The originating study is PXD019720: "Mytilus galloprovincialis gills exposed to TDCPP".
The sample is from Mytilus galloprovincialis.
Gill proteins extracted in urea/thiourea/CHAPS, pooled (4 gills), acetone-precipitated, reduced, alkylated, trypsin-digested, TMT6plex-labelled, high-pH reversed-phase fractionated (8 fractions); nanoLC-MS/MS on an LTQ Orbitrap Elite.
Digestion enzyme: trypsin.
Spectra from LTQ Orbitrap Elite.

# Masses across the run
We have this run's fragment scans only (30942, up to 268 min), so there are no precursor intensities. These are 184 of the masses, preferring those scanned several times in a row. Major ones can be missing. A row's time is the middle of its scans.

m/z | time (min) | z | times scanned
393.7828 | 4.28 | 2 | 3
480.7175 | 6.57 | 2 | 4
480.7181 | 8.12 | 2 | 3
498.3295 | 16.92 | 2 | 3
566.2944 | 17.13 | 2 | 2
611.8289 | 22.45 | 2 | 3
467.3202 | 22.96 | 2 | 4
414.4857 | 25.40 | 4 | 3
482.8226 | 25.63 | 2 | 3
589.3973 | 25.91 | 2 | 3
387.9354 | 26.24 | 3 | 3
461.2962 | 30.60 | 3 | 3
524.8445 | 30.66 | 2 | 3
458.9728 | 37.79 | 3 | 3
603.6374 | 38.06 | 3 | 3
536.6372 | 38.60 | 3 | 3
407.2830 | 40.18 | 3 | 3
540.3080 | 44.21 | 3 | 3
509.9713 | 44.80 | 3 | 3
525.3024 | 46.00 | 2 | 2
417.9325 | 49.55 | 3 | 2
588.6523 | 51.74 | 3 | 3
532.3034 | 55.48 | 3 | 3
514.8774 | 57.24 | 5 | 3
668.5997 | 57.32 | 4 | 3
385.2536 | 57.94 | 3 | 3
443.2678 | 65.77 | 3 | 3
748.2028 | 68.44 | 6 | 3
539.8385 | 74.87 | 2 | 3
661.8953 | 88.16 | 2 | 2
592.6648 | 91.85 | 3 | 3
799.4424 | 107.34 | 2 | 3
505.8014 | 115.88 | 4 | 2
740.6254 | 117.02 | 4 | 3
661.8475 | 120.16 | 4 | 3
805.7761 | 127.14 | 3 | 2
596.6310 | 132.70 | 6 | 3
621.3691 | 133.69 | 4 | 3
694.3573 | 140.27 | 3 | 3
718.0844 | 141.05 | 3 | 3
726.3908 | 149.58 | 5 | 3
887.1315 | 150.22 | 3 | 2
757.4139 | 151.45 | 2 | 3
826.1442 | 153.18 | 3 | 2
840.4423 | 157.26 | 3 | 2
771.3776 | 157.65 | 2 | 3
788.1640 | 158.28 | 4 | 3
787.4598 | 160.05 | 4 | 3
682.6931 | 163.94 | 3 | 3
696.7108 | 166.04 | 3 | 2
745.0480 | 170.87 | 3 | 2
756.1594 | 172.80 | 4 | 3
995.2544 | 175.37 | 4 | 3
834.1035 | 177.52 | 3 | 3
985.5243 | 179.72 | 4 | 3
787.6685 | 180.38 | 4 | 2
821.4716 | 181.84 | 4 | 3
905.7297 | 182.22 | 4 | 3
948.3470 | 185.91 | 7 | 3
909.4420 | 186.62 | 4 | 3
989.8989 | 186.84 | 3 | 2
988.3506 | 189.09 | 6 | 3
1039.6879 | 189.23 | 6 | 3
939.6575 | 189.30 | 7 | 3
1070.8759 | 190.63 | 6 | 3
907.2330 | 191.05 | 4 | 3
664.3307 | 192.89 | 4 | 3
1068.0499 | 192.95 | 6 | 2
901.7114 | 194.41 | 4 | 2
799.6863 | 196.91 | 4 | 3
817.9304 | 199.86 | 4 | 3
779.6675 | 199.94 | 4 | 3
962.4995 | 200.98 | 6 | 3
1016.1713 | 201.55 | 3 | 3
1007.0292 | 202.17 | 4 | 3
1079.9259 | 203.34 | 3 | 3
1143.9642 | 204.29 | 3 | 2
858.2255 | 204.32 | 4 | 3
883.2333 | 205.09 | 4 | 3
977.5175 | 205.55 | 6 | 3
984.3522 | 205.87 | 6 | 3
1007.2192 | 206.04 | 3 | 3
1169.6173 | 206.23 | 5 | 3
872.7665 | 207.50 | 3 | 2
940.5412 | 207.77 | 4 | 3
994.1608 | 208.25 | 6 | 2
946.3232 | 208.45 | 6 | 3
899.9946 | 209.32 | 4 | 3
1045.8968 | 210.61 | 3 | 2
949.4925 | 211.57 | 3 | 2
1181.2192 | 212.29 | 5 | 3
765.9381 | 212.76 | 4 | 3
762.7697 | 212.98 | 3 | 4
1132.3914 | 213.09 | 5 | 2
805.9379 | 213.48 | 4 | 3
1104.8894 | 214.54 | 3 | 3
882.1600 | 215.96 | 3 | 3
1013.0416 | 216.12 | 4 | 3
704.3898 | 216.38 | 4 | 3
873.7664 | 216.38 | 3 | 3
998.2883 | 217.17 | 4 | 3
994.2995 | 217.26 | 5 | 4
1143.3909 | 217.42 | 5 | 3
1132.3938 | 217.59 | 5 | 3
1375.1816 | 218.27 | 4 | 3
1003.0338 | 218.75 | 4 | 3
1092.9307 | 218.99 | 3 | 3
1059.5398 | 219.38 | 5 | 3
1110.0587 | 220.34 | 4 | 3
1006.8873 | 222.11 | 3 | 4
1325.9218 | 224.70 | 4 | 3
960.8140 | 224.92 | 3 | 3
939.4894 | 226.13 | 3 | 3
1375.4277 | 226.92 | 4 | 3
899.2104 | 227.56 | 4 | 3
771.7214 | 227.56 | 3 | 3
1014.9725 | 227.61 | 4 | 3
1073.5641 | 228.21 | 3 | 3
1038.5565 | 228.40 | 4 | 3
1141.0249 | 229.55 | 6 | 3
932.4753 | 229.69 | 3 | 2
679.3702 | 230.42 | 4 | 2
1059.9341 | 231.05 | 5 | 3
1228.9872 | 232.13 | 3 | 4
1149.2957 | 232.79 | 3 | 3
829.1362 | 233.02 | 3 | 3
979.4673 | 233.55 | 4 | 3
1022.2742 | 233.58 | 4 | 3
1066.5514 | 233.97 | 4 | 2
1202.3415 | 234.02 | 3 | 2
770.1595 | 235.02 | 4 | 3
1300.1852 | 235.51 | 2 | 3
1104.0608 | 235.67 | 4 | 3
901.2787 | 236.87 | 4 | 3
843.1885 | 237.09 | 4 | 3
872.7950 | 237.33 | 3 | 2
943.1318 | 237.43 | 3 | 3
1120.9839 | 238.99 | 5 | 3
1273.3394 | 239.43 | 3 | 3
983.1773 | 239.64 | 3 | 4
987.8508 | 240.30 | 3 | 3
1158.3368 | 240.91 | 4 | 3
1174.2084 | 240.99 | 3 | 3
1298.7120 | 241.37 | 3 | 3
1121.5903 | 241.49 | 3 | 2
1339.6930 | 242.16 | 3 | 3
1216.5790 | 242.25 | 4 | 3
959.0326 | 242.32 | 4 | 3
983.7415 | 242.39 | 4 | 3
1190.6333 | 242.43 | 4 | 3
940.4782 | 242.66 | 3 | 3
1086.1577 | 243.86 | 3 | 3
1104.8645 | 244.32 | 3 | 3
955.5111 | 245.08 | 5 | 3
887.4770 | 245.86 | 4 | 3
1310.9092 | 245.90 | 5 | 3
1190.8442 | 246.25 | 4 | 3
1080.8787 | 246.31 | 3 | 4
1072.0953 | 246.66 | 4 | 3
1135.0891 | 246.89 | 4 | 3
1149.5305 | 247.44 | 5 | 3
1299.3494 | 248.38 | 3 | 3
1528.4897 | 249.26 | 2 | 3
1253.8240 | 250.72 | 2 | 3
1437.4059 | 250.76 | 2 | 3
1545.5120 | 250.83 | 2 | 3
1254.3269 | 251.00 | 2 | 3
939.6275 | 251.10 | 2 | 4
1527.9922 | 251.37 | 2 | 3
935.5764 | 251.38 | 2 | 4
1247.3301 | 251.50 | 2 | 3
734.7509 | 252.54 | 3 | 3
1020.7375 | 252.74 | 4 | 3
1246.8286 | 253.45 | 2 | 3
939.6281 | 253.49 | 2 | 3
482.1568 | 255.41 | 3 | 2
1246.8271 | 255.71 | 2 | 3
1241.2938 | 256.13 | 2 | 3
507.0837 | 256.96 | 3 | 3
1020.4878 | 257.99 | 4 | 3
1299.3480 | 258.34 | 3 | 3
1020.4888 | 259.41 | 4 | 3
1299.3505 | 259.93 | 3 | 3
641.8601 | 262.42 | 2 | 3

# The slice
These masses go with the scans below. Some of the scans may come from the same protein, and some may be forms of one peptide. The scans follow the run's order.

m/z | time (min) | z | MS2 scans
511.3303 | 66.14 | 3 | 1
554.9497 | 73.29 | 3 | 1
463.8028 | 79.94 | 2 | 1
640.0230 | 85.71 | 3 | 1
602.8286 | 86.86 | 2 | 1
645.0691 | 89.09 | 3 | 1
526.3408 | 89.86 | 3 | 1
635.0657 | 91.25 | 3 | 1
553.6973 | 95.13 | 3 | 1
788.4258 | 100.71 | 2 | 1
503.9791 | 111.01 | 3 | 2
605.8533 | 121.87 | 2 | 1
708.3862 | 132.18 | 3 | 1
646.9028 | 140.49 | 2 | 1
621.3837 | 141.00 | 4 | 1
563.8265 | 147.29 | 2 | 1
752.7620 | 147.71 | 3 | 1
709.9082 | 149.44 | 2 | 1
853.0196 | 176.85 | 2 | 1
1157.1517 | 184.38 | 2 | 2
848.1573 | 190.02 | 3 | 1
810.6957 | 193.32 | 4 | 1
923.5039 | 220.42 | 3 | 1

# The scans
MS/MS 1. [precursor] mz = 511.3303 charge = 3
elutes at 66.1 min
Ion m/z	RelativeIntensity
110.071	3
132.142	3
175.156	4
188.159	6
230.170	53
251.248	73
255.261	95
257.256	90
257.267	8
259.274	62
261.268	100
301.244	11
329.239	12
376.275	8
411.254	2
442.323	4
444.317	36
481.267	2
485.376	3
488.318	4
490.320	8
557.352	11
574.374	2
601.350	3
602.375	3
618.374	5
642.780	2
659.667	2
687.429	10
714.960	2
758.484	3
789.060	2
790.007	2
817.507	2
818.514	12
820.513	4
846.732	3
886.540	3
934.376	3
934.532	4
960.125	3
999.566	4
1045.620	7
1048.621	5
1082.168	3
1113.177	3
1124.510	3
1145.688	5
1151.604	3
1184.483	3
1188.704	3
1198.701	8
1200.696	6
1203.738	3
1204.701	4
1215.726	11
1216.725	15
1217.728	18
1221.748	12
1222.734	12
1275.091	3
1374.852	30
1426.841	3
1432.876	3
Peak labels: 376.275 (y_1 +K[+229.1629]) | 490.320 (y_2 +N) | 618.374 (y_3 +Q) | 488.318 (y_4(2+) +K[+229.1629]) | 1203.738 (y_6 +LD) | 602.375 (y_6(2+)) | 329.239 (b_1 +[+229.1629]-V) | 442.323 (b_2 +L) | 557.352 (b_3 +D) | 601.350 (y_3-NH3) | 301.244 (a_1) | 230.170 (tag ion)
Best match: [+229.1629]-VLDK[+229.1629]QNK[+229.1629]
Assignment confidence: 0.90
From: Calmodulin (MGAL_10B040851, A0A8B6H905)

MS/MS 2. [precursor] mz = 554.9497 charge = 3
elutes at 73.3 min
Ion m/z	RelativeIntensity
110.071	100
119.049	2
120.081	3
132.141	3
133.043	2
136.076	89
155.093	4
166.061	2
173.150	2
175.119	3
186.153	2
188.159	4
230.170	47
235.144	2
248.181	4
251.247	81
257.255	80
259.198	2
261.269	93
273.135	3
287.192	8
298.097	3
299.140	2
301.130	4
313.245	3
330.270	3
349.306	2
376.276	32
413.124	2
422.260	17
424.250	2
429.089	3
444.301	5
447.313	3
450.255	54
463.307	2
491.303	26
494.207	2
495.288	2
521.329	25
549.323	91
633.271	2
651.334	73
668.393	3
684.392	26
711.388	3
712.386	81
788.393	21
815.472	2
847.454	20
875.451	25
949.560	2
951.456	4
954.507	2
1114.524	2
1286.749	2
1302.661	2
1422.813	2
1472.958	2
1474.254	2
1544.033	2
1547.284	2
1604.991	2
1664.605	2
Peak labels: 376.276 (y_1 +K[+229.1629]) | 491.303 (y_2 +D) | 651.334 (y_3 +C[+57.0215]) | 788.393 (y_4 +H) | 951.456 (y_5 +Y) | 1114.524 (y_6 +Y) | 287.192 (b_1 +[+229.1629]-G) | 450.255 (b_2 +Y) | 549.323 (b_3 +V) | 712.386 (b_4 +Y) | 875.451 (b_5 +Y) | 259.198 (a_1) | 422.260 (a_2) | 521.329 (a_3) | 684.392 (a_4) | 847.454 (a_5) | 273.135 (int YH-CO) | 298.097 (int HC[+57.0215]) | 301.130 (int YH) | 413.124 (int HC[+57.0215]D) | 110.071 (Imm-H) | 133.043 (Imm-C(cam)) | 136.076 (Imm-Y) | 230.170 (tag ion)
Best match: [+229.1629]-GYVYYHC[+57.0215]DK[+229.1629]
Assignment confidence: 0.99
From: Winged helix-turn-helix domain-containing protein (MGAL_10B088903, A0A8B6G020)

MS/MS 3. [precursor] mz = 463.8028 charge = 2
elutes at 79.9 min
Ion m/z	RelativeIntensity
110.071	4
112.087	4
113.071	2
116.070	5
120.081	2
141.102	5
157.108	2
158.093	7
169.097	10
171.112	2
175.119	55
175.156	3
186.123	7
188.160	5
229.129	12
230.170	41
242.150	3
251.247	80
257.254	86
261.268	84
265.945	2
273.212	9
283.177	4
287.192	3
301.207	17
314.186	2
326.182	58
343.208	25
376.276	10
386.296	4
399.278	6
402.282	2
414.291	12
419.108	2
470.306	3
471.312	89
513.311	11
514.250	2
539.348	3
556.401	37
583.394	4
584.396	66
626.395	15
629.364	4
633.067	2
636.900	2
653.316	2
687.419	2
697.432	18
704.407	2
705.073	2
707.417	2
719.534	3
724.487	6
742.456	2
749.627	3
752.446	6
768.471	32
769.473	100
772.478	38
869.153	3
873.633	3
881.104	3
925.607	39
Peak labels: 175.119 (y_1 +R) | 343.208 (y_3 +PA) | 513.311 (y_5 +GL) | 626.395 (y_6 +I) | 301.207 (b_1 +[+229.1629]-A) | 414.291 (b_2 +I) | 471.312 (b_3 +G) | 584.396 (b_4 +L) | 157.108 (y_1-H2O) | 158.093 (y_1-NH3) | 229.129 (y_2-NH3) | 326.182 (y_3-NH3) | 273.212 (a_1) | 386.296 (a_2) | 556.401 (a_4) | 112.087 (Imm-R-NH3) | 230.170 (tag ion)
Best match: [+229.1629]-AIGLPAR
Assignment confidence: 0.45
Close rivals: [+229.1629]-ALGIPAR, probability 0.45
I/L variants: identical fragment masses.
From: protein-glutamine gamma-glutamyltransferase (MGAL_10B067886, A0A8B6FD26)

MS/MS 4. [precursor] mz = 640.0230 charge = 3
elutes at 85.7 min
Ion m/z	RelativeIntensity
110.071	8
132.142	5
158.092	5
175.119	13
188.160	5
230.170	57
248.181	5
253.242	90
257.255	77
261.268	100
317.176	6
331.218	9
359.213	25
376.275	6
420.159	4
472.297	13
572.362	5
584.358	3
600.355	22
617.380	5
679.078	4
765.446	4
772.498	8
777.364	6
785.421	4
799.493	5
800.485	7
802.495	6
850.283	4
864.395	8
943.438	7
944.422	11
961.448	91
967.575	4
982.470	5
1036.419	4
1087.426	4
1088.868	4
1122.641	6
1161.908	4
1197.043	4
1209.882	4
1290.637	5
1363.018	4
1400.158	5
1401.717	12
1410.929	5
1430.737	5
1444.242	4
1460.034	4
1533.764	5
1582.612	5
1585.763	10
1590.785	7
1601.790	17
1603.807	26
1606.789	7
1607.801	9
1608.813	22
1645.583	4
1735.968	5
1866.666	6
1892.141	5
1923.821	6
Peak labels: 175.119 (y_1 +R) | 777.364 (y_8) | 864.395 (y_9 +S) | 961.448 (y_10 +P) | 359.213 (b_1 +[+229.1629]-E) | 472.297 (b_2 +L) | 600.355 (b_3 +Q) | 158.092 (y_1-NH3) | 943.438 (y_10-H2O) | 944.422 (y_10-NH3) | 331.218 (a_1) | 572.362 (a_3) | 230.170 (tag ion)
Best match: [+229.1629]-ELQK[+229.1629]PSGGSWGGTR
Assignment confidence: 0.99
From: Uncharacterized protein (MGAL_10B071818, A0A8B6D982)

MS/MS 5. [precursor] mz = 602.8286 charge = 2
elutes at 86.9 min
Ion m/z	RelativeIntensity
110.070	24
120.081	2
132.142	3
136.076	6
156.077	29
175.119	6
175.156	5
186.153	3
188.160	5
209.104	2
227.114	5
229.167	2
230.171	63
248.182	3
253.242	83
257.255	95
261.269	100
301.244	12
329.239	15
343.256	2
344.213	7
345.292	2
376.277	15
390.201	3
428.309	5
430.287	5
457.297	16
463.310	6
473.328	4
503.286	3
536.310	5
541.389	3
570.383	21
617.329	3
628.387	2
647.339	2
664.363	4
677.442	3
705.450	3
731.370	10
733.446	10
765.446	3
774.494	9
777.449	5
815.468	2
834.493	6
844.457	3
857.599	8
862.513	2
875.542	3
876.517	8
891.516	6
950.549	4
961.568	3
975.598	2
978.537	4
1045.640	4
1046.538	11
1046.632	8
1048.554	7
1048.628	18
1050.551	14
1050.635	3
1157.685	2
Peak labels: 156.077 (y_1 +H) | 227.114 (y_2 +A) | 344.213 (b_1 +[+229.1629]-N) | 457.297 (b_2 +I) | 570.383 (b_3 +L) | 733.446 (b_4 +Y) | 834.493 (b_5 +T) | 891.516 (b_6 +G) | 978.537 (b_7 +S) | 209.104 (y_2-H2O) | 705.450 (a_4) | 950.549 (a_7) | 110.070 (Imm-H) | 136.076 (Imm-Y) | 230.171 (tag ion)
Best match: [+229.1629]-NILYTGSAH
Assignment confidence: 0.95
From: Eukaryotic translation elongation factor 1 epsilon-1 (MGAL_10B049813, A0A8B6BRW6)

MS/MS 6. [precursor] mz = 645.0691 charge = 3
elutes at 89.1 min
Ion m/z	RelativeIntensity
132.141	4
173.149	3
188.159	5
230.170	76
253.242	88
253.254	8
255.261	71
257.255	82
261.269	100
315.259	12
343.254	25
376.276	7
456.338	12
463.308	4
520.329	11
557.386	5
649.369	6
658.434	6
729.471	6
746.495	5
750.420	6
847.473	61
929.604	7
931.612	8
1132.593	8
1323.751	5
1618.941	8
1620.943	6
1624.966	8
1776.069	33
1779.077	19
Peak labels: 376.276 (y_1 +K[+229.1629]) | 463.308 (y_2 +S) | 520.329 (y_3 +G) | 649.369 (y_4 +E) | 750.420 (y_5 +T) | 847.473 (y_6 +P) | 343.254 (b_1 +[+229.1629]-L) | 456.338 (b_2 +I) | 557.386 (b_3 +T) | 658.434 (b_4 +T) | 729.471 (b_5 +A) | 315.259 (a_1) | 230.170 (tag ion)
Best match: [+229.1629]-LITTAK[+229.1629]PTEGSK[+229.1629]
Assignment confidence: 0.99
From: Lipocalin/cytosolic fatty-acid binding domain-containing protein (MGAL_10B027096, A0A8B6F9U2)

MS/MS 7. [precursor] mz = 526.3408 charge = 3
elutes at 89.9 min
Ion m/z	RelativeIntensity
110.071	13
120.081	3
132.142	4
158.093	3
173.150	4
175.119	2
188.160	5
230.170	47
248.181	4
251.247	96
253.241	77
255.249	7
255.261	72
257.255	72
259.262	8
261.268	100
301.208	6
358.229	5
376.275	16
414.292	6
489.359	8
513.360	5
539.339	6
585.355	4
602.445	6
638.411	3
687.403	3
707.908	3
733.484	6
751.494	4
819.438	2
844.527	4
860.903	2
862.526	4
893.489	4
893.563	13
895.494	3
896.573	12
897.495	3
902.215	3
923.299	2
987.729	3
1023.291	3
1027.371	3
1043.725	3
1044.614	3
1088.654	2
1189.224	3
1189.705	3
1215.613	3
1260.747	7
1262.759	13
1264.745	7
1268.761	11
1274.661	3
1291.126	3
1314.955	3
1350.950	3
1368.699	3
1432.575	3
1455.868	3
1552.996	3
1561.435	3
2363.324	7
Peak labels: 376.275 (y_1 +K[+229.1629]) | 489.359 (y_2 +L) | 602.445 (y_3 +L) | 733.484 (y_4 +M) | 862.526 (y_5 +E) | 358.229 (b_1 +[+229.1629]-Q) | 844.527 (b_3 +K[+229.1629]E) | 1088.654 (b_5 +ML) | 230.170 (tag ion)
Best match: [+229.1629]-QK[+229.1629]EMLLK[+229.1629]
Assignment confidence: 0.90
From: Uncharacterized protein (MGAL_10B071818, A0A8B6D982)

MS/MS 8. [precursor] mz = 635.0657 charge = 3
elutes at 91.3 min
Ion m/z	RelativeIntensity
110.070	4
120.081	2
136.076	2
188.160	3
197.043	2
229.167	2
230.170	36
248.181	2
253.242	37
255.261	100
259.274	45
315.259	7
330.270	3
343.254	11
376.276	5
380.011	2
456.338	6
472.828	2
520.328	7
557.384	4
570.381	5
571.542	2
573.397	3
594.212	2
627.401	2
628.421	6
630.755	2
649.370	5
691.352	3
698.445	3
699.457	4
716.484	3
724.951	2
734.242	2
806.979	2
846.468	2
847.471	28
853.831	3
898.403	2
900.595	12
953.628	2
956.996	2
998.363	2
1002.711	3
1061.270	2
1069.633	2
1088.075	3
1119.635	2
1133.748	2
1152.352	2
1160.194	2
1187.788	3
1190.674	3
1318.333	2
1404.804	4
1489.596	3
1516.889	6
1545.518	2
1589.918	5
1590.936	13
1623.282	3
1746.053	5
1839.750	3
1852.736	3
Peak labels: 376.276 (y_1 +K[+229.1629]) | 520.328 (y_3 +GS) | 649.370 (y_4 +E) | 847.471 (y_6 +PT) | 343.254 (b_1 +[+229.1629]-L) | 456.338 (b_2 +I) | 557.384 (b_3 +T) | 628.421 (b_4 +A) | 699.457 (b_5 +A) | 315.259 (a_1) | 230.170 (tag ion)
Best match: [+229.1629]-LITAAK[+229.1629]PTEGSK[+229.1629]
Assignment confidence: 0.99
From: a variant or close relative of Lipocalin/cytosolic fatty-acid binding domain-containing protein (MGAL_10B027096, A0A8B6F9U2)

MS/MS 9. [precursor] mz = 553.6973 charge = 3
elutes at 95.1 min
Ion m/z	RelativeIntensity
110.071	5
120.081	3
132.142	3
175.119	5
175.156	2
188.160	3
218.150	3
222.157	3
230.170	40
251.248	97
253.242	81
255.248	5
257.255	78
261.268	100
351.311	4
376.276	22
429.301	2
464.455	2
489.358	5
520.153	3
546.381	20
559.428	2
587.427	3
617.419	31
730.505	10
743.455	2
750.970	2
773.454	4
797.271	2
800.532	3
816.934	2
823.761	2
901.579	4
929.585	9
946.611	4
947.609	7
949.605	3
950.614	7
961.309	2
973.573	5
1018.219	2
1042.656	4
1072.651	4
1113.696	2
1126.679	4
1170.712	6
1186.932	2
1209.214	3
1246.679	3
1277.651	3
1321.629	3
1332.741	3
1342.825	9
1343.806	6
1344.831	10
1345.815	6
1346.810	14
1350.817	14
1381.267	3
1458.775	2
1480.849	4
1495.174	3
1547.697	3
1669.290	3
Peak labels: 376.276 (y_1 +K[+229.1629]) | 489.358 (y_2 +I) | 546.381 (y_3 +G) | 617.419 (y_4 +A) | 730.505 (y_5 +L) | 973.573 (y_7 +NE) | 1072.651 (y_8 +V) | 587.427 (b_1 +[+229.1629]-K[+229.1629]) | 800.532 (b_3 +VN) | 929.585 (b_4 +E) | 1042.656 (b_5 +L) | 1113.696 (b_6 +A) | 1170.712 (b_7 +G) | 559.428 (a_1) | 901.579 (a_4) | 230.170 (tag ion)
Best match: [+229.1629]-K[+229.1629]VNELAGIK[+229.1629]
Assignment confidence: 0.99
From: 26S proteasome regulatory subunit 7 (MGAL_10B022921, A0A8B6D816)

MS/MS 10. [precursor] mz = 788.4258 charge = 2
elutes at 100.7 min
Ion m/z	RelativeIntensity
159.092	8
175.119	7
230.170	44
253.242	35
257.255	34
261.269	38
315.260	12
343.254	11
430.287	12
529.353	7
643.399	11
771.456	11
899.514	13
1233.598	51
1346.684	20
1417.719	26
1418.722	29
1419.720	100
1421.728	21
Peak labels: 175.119 (y_1 +R) | 1233.598 (y_11) | 343.254 (b_1 +[+229.1629]-I) | 430.287 (b_2 +S) | 529.353 (b_3 +V) | 643.399 (b_4 +N) | 771.456 (b_5 +Q) | 899.514 (b_6 +Q) | 315.260 (a_1) | 159.092 (Imm-W) | 230.170 (tag ion)
Best match: [+229.1629]-ISVNQQWTAGSR
Assignment confidence: 0.99
From: Uncharacterized protein (MGAL_10B071818, A0A8B6D982)

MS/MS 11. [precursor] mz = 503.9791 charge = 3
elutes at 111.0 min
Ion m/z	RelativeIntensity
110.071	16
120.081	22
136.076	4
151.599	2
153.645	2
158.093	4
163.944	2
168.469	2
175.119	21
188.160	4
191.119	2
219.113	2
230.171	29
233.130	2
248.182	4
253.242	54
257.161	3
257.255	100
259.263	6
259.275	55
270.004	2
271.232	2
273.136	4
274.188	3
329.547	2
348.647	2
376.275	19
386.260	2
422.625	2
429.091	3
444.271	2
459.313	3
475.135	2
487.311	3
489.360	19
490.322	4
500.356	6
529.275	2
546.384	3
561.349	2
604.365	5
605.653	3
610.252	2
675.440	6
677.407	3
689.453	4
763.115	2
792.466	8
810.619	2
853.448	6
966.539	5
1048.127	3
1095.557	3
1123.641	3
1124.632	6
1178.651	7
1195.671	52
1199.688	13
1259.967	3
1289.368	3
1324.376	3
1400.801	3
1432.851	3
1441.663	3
Peak labels: 175.119 (y_1 +R) | 274.188 (y_2 +V) | 500.356 (y_4 +LL) | 792.466 (y_6 +YE) | 158.093 (y_1-NH3) | 257.161 (y_2-NH3) | 136.076 (Imm-Y) | 230.171 (tag ion)
Best match: [+229.1629]-MK[+229.1629]YELLVR
Assignment confidence: 0.90
From: C-type lectin domain-containing protein (MGAL_10B092243A, A0A8B6CV91)

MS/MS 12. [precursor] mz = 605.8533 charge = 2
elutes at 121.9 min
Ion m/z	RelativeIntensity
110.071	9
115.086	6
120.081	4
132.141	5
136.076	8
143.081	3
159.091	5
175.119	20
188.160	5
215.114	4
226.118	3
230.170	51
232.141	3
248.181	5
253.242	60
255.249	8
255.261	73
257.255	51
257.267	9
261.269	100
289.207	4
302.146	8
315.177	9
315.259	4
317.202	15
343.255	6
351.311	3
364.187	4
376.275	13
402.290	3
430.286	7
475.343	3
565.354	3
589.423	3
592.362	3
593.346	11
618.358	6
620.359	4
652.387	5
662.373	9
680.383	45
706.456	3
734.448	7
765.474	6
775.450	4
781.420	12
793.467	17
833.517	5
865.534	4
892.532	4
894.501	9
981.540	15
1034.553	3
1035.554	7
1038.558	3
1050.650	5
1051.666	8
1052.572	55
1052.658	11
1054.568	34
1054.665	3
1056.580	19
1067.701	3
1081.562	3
Peak labels: 175.119 (y_1 +R) | 232.141 (y_2 +G) | 618.358 (y_6) | 781.420 (y_7 +Y) | 894.501 (y_8 +L) | 317.202 (b_1 +[+229.1629]-S) | 430.286 (b_2 +L) | 593.346 (b_3 +Y) | 680.383 (b_4 +S) | 793.467 (b_5 +I) | 892.532 (b_6 +V) | 215.114 (y_2-NH3) | 302.146 (y_3-NH3) | 662.373 (b_4-H2O) | 775.450 (b_5-H2O) | 289.207 (a_1) | 402.290 (a_2) | 565.354 (a_3) | 652.387 (a_4) | 765.474 (a_5) | 364.187 (int LYS) | 136.076 (Imm-Y) | 230.170 (tag ion)
Best match: [+229.1629]-SLYSIVSGR
Assignment confidence: 0.99
From: TIR domain-containing protein (MGAL_10B015396, A0A8B6CSD7)

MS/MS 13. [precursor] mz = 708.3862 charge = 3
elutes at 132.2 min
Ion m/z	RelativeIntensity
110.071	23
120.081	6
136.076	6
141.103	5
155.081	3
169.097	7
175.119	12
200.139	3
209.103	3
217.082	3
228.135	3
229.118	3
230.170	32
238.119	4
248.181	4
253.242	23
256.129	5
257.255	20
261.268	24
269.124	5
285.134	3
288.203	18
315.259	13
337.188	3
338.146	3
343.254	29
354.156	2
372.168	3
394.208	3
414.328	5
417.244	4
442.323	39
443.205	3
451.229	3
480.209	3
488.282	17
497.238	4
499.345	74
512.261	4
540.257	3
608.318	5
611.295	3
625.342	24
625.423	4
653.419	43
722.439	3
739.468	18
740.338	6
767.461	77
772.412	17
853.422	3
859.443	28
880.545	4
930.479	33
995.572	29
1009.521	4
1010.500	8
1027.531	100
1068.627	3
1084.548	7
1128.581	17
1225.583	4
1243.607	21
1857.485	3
Peak labels: 175.119 (y_1 +R) | 288.203 (y_2 +L) | 417.244 (y_3 +E) | 488.282 (y_4 +A) | 625.342 (y_5 +H) | 772.412 (y_6 +F) | 859.443 (y_7 +S) | 930.479 (y_8 +A) | 1027.531 (y_9 +P) | 1128.581 (y_10 +T) | 1243.607 (y_11 +D) | 343.254 (b_1 +[+229.1629]-I) | 442.323 (b_2 +V) | 499.345 (b_3 +G) | 653.419 (b_5 +PG) | 767.461 (b_6 +N) | 880.545 (b_7 +L) | 995.572 (b_8 +D) | 608.318 (y_5-NH3) | 1009.521 (y_9-H2O) | 1010.500 (y_9-NH3) | 315.259 (a_1) | 414.328 (a_2) | 625.423 (a_5) | 739.468 (a_6) | 141.103 (int PA-CO) | 155.081 (int GP) | 169.097 (int PA) | 200.139 (int NL-CO) | 209.103 (int HA) | 217.082 (int DT) | 228.135 (int NL) | 229.118 (int LD) | 238.119 (int PAS-H2O) | 256.129 (int PAS) | 269.124 (int PGN) | 285.134 (int FH) | 338.146 (int HAE) | 354.156 (int SFH-H2O) | 372.168 (int SFH) | 443.205 (int ASFH) | 451.229 (int HAEL) | 497.238 (int PGNLD) | 540.257 (int PASFH) | 611.295 (int PASFHA) | 110.071 (Imm-H) | 120.081 (Imm-F) | 230.170 (tag ion)
Best match: [+229.1629]-IVGPGNLDTPASFHAELR
Assignment confidence: 0.99
From: Diaphanous 2 (MGAL_10B076882, A0A8B6H362)

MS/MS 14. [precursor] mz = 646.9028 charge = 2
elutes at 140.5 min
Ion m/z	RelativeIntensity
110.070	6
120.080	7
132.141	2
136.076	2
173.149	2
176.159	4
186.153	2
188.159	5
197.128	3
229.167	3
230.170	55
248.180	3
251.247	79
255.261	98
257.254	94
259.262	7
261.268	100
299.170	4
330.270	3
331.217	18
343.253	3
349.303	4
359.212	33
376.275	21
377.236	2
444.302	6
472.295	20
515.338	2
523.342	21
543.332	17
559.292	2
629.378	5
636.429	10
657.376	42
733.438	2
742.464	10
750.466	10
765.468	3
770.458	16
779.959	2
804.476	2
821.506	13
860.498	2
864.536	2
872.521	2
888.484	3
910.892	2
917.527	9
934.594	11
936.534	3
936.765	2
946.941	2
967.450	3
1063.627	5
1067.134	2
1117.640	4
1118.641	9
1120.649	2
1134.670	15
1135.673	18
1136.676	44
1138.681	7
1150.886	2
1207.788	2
Peak labels: 376.275 (y_1 +K[+229.1629]) | 523.342 (y_2 +F) | 636.429 (y_3 +I) | 750.466 (y_4 +N) | 821.506 (y_5 +A) | 934.594 (y_6 +L) | 359.212 (b_1 +[+229.1629]-E) | 472.295 (b_2 +L) | 543.332 (b_3 +A) | 657.376 (b_4 +N) | 770.458 (b_5 +I) | 917.527 (b_6 +F) | 733.438 (y_4-NH3) | 804.476 (y_5-NH3) | 331.217 (a_1) | 444.302 (a_2) | 515.338 (a_3) | 629.378 (a_4) | 742.464 (a_5) | 299.170 (int LAN) | 120.080 (Imm-F) | 230.170 (tag ion)
Best match: [+229.1629]-ELANIFK[+229.1629]
Assignment confidence: 0.99
From: Calmodulin (MGAL_10B040851, A0A8B6H905)

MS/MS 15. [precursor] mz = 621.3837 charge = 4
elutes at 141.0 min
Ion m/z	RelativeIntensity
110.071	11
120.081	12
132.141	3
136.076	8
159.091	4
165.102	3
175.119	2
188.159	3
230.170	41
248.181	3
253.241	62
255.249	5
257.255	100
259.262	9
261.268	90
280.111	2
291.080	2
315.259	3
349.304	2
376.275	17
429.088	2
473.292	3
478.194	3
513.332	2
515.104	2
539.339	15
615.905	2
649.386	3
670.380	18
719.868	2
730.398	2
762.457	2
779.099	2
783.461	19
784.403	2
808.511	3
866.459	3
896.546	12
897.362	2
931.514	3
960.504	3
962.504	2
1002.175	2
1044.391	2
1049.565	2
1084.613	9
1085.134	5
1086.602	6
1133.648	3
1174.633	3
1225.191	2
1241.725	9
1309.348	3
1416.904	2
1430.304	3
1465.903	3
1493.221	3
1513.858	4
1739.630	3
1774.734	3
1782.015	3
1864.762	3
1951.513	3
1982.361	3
Peak labels: 376.275 (y_1 +K[+229.1629]) | 539.339 (y_2 +Y) | 670.380 (y_3 +M) | 783.461 (y_4 +L) | 896.546 (y_5 +I) | 315.259 (a_1) | 136.076 (Imm-Y) | 230.170 (tag ion)
Best match: [+229.1629]-IK[+229.1629]DEGDK[+229.1629]LILMYK[+229.1629]
Assignment confidence: 0.90
From: protein-glutamine gamma-glutamyltransferase (MGAL_10B067886, A0A8B6FD26)

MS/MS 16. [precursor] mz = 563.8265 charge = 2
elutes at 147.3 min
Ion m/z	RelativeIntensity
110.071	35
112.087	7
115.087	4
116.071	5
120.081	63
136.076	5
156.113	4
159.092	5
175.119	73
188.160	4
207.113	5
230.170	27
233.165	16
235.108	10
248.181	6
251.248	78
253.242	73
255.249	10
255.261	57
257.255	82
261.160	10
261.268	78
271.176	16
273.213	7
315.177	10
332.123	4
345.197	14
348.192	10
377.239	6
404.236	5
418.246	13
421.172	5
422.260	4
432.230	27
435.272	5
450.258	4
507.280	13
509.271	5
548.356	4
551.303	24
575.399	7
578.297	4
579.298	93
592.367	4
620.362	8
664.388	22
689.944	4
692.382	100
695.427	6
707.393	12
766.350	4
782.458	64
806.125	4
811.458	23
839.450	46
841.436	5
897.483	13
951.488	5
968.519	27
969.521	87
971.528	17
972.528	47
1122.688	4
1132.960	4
Peak labels: 175.119 (y_1 +R) | 435.272 (y_3 +FI) | 548.356 (y_4 +L) | 695.427 (y_5 +F) | 782.458 (y_6 +S) | 345.197 (b_1 +[+229.1629]-D) | 432.230 (b_2 +S) | 579.298 (b_3 +F) | 692.382 (b_4 +L) | 839.450 (b_5 +F) | 271.176 (y_2-NH3) | 418.246 (y_3-NH3) | 404.236 (a_2) | 551.303 (a_3) | 664.388 (a_4) | 811.458 (a_5) | 348.192 (int SFL) | 112.087 (Imm-R-NH3) | 120.081 (Imm-F) | 230.170 (tag ion)
Best match: [+229.1629]-DSFLFIR
Assignment confidence: 0.98
From: Winged helix-turn-helix domain-containing protein (MGAL_10B088903, A0A8B6G020)

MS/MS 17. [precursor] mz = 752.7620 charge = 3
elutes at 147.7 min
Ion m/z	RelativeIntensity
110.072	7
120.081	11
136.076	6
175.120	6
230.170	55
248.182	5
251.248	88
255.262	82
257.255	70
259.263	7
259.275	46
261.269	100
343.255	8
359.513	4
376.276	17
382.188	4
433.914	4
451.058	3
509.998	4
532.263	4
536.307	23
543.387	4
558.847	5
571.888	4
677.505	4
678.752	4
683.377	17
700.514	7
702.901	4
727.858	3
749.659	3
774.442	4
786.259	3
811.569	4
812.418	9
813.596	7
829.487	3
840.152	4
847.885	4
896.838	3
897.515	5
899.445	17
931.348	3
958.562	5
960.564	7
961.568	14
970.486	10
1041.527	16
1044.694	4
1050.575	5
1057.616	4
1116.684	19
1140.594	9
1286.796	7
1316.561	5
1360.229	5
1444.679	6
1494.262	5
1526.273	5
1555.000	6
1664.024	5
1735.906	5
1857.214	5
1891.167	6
Peak labels: 376.276 (y_1 +K[+229.1629]) | 536.307 (y_2 +C[+57.0215]) | 683.377 (y_3 +F) | 812.418 (y_4 +E) | 899.445 (y_5 +S) | 970.486 (y_6 +A) | 1041.527 (y_7 +A) | 1140.594 (y_8 +V) | 343.255 (b_1 +[+229.1629]-I) | 700.514 (b_2 +K[+229.1629]) | 813.596 (b_3 +I) | 1116.684 (b_6 +GMD) | 558.847 (b_6(2+)) | 1286.796 (b_8 +VA) | 120.081 (Imm-F) | 230.170 (tag ion)
Best match: [+229.1629]-IK[+229.1629]IGMDVAASEFC[+57.0215]K[+229.1629]
Assignment confidence: 0.99
From: Enolase (MGAL_10B060766, A0A8B6C2P9)

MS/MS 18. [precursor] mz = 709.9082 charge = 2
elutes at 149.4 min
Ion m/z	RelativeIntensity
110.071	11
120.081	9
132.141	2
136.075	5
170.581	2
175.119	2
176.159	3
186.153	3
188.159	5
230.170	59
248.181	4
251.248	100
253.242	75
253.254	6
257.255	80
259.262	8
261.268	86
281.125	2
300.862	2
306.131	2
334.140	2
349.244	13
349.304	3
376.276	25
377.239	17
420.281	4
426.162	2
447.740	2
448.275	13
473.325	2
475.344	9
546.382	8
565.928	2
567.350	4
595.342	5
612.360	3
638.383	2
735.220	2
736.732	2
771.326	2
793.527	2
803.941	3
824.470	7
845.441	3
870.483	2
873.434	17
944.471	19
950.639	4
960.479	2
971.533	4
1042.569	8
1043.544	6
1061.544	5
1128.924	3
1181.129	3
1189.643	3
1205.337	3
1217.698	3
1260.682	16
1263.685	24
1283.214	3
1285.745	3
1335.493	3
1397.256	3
Peak labels: 376.276 (y_1 +K[+229.1629]) | 475.344 (y_2 +V) | 546.382 (y_3 +A) | 824.470 (y_5 +DY) | 971.533 (y_6 +F) | 1042.569 (y_7 +A) | 377.239 (b_1 +[+229.1629]-F) | 448.275 (b_2 +A) | 595.342 (b_3 +F) | 873.434 (b_5 +DY) | 944.471 (b_6 +A) | 1043.544 (b_7 +V) | 349.244 (a_1) | 420.281 (a_2) | 567.350 (a_3) | 845.441 (a_5) | 334.140 (int AFD) | 426.162 (int FDY) | 120.081 (Imm-F) | 136.075 (Imm-Y) | 230.170 (tag ion)
Best match: [+229.1629]-FAFDYAVK[+229.1629]
Assignment confidence: 0.99
From: Isocitrate dehydrogenase [NAD] subunit, mitochondrial (MGAL_10B030335, A0A8B6BIP2)

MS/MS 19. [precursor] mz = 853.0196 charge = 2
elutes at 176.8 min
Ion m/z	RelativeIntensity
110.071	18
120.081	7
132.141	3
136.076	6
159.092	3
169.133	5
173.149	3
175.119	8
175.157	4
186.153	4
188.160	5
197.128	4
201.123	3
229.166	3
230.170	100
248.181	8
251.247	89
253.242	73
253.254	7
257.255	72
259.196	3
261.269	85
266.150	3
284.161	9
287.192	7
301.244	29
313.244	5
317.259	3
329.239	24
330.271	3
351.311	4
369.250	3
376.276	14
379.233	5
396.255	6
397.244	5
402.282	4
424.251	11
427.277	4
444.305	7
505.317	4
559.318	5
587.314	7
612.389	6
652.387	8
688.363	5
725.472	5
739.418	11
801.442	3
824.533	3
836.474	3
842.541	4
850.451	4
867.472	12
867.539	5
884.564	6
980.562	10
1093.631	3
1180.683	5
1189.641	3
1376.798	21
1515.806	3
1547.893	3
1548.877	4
Peak labels: 376.276 (y_1 +K[+229.1629]) | 505.317 (y_2 +E) | 652.387 (y_3 +F) | 739.418 (y_4 +S) | 867.472 (y_5 +Q) | 980.562 (y_6 +I) | 1093.631 (y_7 +L) | 1180.683 (y_8 +S) | 1376.798 (y_10 +PV) | 329.239 (b_1 +[+229.1629]-V) | 612.389 (b_4 +PVS) | 725.472 (b_5 +L) | 850.451 (y_5-NH3) | 301.244 (a_1) | 266.150 (int PVS-H2O) | 284.161 (int PVS) | 397.244 (int PVSL) | 120.081 (Imm-F) | 230.170 (tag ion)
Best match: [+229.1629]-VPVSLIQSFEK[+229.1629]
Assignment confidence: 0.99
From: Uncharacterized protein (MGAL_10B071818, A0A8B6D982)

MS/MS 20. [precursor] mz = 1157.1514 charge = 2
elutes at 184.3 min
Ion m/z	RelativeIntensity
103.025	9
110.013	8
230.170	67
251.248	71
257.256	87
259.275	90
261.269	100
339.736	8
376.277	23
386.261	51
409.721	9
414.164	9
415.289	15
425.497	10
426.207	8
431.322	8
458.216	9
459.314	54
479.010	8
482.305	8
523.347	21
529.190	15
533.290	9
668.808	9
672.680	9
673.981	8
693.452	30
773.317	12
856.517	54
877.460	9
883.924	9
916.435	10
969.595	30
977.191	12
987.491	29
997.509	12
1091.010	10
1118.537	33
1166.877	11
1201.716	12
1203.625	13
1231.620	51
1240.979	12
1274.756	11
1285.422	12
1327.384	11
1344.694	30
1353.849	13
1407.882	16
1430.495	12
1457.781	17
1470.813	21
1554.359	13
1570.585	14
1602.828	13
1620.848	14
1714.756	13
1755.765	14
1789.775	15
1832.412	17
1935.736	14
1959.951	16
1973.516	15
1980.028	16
Peak labels: 376.277 (y_1 +K[+229.1629]) | 523.347 (y_2 +F) | 693.452 (y_4 +GL) | 856.517 (y_5 +Y) | 969.595 (y_6 +I) | 459.314 (b_2 +TK[+229.1629]) | 987.491 (b_7) | 1118.537 (b_8 +M) | 1231.620 (b_9 +L) | 1344.694 (b_10 +I) | 1457.781 (b_11 +I) | 1620.848 (b_12 +Y) | 1602.828 (b_12-H2O) | 431.322 (a_2) | 1203.625 (a_9) | 414.164 (int PSND) | 529.190 (int PSNDD) | 230.170 (tag ion)
Best match: TK[+229.1629]PSNDDMLIIYGLFK[+229.1629]
Assignment confidence: 0.99
From: Diazepam-binding inhibitor (GABA receptor modulator, acyl-CoA-binding protein) (MGAL_10B017802, A0A8B6GG94)

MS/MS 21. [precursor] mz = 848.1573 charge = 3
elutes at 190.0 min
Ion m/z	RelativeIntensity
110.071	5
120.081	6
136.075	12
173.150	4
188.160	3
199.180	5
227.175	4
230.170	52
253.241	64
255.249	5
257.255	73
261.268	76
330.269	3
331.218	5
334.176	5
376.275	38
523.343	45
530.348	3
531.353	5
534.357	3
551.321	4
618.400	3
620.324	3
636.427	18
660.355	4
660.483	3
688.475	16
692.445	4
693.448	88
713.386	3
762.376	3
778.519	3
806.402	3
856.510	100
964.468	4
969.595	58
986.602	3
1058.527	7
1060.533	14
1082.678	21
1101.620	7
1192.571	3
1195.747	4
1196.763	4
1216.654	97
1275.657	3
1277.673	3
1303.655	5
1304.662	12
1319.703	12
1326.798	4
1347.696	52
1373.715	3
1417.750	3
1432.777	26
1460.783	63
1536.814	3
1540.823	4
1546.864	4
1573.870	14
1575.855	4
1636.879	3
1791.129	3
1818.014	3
Compared with scan 20, the neutral mass is about 229.16 Da heavier. Shared peaks include scan 20's y_1, y_2, y_4, y_5 and y_6. Moved by the same mass: that scan's b_2 to 688.475, b_7 to 1216.654, b_8 to 1347.696, b_9 to 1460.783, b_10 to 1573.870.
Peak labels: 376.275 (y_1 +K[+229.1629]) | 523.343 (y_2 +F) | 636.427 (y_3 +L) | 693.448 (y_4 +G) | 856.510 (y_5 +Y) | 969.595 (y_6 +I) | 1082.678 (y_7 +I) | 1326.798 (y_9 +ML) | 331.218 (b_1 +[+229.1629]-T) | 688.475 (b_2 +K[+229.1629]) | 986.602 (b_5 +PSN) | 1101.620 (b_6 +D) | 551.321 (b_6(2+)) | 1216.654 (b_7 +D) | 1347.696 (b_8 +M) | 1460.783 (b_9 +L) | 1573.870 (b_10 +I) | 660.483 (a_2) | 1319.703 (a_8) | 1432.777 (a_9) | 199.180 (int LI-CO) | 227.175 (int LI) | 334.176 (int IYG) | 120.081 (Imm-F) | 136.075 (Imm-Y) | 230.170 (tag ion)
Best match: [+229.1629]-TK[+229.1629]PSNDDMLIIYGLFK[+229.1629]
Assignment confidence: 0.99
From: Diazepam-binding inhibitor (GABA receptor modulator, acyl-CoA-binding protein) (MGAL_10B017802, A0A8B6GG94)

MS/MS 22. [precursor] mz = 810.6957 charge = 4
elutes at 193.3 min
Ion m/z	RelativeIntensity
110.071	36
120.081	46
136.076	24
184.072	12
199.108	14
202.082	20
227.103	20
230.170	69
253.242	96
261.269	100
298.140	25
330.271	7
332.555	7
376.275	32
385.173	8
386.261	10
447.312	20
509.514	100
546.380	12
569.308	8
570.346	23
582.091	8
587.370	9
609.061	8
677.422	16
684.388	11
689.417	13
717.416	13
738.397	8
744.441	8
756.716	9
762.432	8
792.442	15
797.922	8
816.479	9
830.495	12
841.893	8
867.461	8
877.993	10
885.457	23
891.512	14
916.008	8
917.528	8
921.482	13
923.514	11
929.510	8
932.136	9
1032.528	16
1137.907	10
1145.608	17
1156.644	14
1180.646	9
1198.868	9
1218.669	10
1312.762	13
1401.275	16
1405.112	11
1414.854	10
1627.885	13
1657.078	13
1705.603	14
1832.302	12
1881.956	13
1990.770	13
Peak labels: 376.275 (y_1 +K[+229.1629]) | 447.312 (y_2 +A) | 546.380 (y_3 +V) | 677.422 (y_4 +M) | 792.442 (y_5 +D) | 1312.762 (y_7 +YK[+229.1629]) | 891.512 (y_12(2+)) | 202.082 (b_2 +NS) | 885.457 (b_6) | 1032.528 (b_7 +F) | 1145.608 (b_8 +L) | 762.432 (y_9-NH3(2+)) | 184.072 (b_2-H2O) | 867.461 (b_6-H2O) | 298.140 (int PEA) | 385.173 (int SPEA) | 570.346 (int PK[+229.1629]D) | 684.388 (int NPK[+229.1629]D) | 717.416 (int PK[+229.1629]DF) | 830.495 (int PK[+229.1629]DFL) | 917.528 (int PK[+229.1629]DFLS) | 120.081 (Imm-F) | 136.076 (Imm-Y) | 230.170 (tag ion)
Best match: NSNPK[+229.1629]DFLSPEALGDLYK[+229.1629]DMVAK[+229.1629]
Assignment confidence: 0.99
From: Enolase (MGAL_10B060766, A0A8B6C2P9)

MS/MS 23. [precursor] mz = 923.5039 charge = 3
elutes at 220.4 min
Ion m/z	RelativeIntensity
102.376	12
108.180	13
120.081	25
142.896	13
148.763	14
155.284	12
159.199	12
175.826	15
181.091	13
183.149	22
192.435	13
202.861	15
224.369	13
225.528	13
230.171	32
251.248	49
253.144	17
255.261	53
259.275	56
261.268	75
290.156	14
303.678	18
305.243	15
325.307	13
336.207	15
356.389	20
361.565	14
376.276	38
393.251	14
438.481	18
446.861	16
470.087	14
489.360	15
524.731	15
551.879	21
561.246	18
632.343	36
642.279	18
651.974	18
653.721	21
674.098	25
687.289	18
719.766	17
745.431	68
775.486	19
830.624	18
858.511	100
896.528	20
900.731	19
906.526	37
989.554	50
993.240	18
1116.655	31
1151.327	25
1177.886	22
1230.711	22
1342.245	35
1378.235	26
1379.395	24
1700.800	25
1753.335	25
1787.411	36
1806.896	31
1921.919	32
Peak labels: 376.276 (y_1 +K[+229.1629]) | 489.360 (y_2 +I) | 775.486 (y_5 +QSA) | 906.526 (y_6 +M) | 1116.655 (y_8 +PI) | 632.343 (b_4) | 745.431 (b_5 +I) | 858.511 (b_6 +L) | 989.554 (b_7 +M) | 120.081 (Imm-F) | 230.171 (tag ion)
Best match: [+229.1629]-DVSTILMVGGFSESPIMQSAIK[+229.1629]
Assignment confidence: 0.90
From: Uncharacterized protein (MGAL_10B071818, A0A8B6D982)

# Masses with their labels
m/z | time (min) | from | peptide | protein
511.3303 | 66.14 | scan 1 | [+229.1629]-VLDK[+229.1629]QNK[+229.1629] | Calmodulin (A0A8B6H905)
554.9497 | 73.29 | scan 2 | [+229.1629]-GYVYYHC[+57.0215]DK[+229.1629] | Winged helix-turn-helix domain-containing protein (A0A8B6G020)
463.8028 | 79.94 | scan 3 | [+229.1629]-AIGLPAR (I or L uncertain) | protein-glutamine gamma-glutamyltransferase (A0A8B6FD26)
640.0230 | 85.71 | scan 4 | [+229.1629]-ELQK[+229.1629]PSGGSWGGTR | Uncharacterized protein (A0A8B6D982)
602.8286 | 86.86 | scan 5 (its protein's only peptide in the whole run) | [+229.1629]-NILYTGSAH | Eukaryotic translation elongation factor 1 epsilon-1 (A0A8B6BRW6) (rests on one peptide)
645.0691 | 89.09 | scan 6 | [+229.1629]-LITTAK[+229.1629]PTEGSK[+229.1629] | Lipocalin/cytosolic fatty-acid binding domain-containing protein (A0A8B6F9U2)
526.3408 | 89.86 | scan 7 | [+229.1629]-QK[+229.1629]EMLLK[+229.1629] | Uncharacterized protein (A0A8B6D982)
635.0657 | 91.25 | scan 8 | [+229.1629]-LITAAK[+229.1629]PTEGSK[+229.1629] | a variant or close relative of Lipocalin/cytosolic fatty-acid binding domain-containing protein (A0A8B6F9U2)
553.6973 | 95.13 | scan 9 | [+229.1629]-K[+229.1629]VNELAGIK[+229.1629] | 26S proteasome regulatory subunit 7 (A0A8B6D816)
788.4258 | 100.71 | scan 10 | [+229.1629]-ISVNQQWTAGSR | Uncharacterized protein (A0A8B6D982)
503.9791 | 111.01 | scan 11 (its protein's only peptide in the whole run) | [+229.1629]-MK[+229.1629]YELLVR | C-type lectin domain-containing protein (A0A8B6CV91) (rests on one peptide)
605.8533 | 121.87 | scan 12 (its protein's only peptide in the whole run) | [+229.1629]-SLYSIVSGR | TIR domain-containing protein (A0A8B6CSD7) (rests on one peptide)
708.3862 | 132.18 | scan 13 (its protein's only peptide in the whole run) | [+229.1629]-IVGPGNLDTPASFHAELR | Diaphanous 2 (A0A8B6H362) (rests on one peptide)
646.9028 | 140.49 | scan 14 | [+229.1629]-ELANIFK[+229.1629] | Calmodulin (A0A8B6H905)
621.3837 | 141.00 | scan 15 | [+229.1629]-IK[+229.1629]DEGDK[+229.1629]LILMYK[+229.1629] | protein-glutamine gamma-glutamyltransferase (A0A8B6FD26)
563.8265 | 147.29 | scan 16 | [+229.1629]-DSFLFIR | Winged helix-turn-helix domain-containing protein (A0A8B6G020)
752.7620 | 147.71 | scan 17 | [+229.1629]-IK[+229.1629]IGMDVAASEFC[+57.0215]K[+229.1629] | Enolase (A0A8B6C2P9)
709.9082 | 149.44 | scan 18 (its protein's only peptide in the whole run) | [+229.1629]-FAFDYAVK[+229.1629] | Isocitrate dehydrogenase [NAD] subunit, mitochondrial (A0A8B6BIP2) (rests on one peptide)
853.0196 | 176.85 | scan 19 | [+229.1629]-VPVSLIQSFEK[+229.1629] | Uncharacterized protein (A0A8B6D982)
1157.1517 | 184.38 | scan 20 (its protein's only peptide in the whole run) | TK[+229.1629]PSNDDMLIIYGLFK[+229.1629] | Diazepam-binding inhibitor (GABA receptor modulator, acyl-CoA-binding protein) (A0A8B6GG94) (rests on one peptide)
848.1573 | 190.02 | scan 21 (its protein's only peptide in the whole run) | [+229.1629]-TK[+229.1629]PSNDDMLIIYGLFK[+229.1629] | Diazepam-binding inhibitor (GABA receptor modulator, acyl-CoA-binding protein) (A0A8B6GG94) (rests on one peptide)
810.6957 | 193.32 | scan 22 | NSNPK[+229.1629]DFLSPEALGDLYK[+229.1629]DMVAK[+229.1629] | Enolase (A0A8B6C2P9)
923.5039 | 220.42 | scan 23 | [+229.1629]-DVSTILMVGGFSESPIMQSAIK[+229.1629] | Uncharacterized protein (A0A8B6D982)

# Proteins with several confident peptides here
- Scans 1 and 14: 2 peptides of Calmodulin (MGAL_10B040851, A0A8B6H905). These scans cover residues 33-39 and 97-103 of its 154 residues.
- Scans 2 and 16: 2 peptides of Winged helix-turn-helix domain-containing protein (MGAL_10B088903, A0A8B6G020). These scans cover residues 252-260 and 410-416 of its 459 residues.
- Scans 3 and 15: 2 peptides of protein-glutamine gamma-glutamyltransferase (MGAL_10B067886, A0A8B6FD26). These scans cover residues 249-261 and 416-422 of its 1000 residues.
- Scans 4, 7, 10, 19 and 23: 5 peptides of Uncharacterized protein (MGAL_10B071818, A0A8B6D982). These scans cover residues 37-48, 250-263, 318-328, 387-408 and 507-513 of its 580 residues.
- Scans 6 and 8: 2 peptides of Lipocalin/cytosolic fatty-acid binding domain-containing protein (MGAL_10B027096, A0A8B6F9U2) or of its close relatives.
- Scans 17 and 22: 2 peptides of Enolase (MGAL_10B060766, A0A8B6C2P9). These scans cover residues 240-253 and 265-287 of its 433 residues.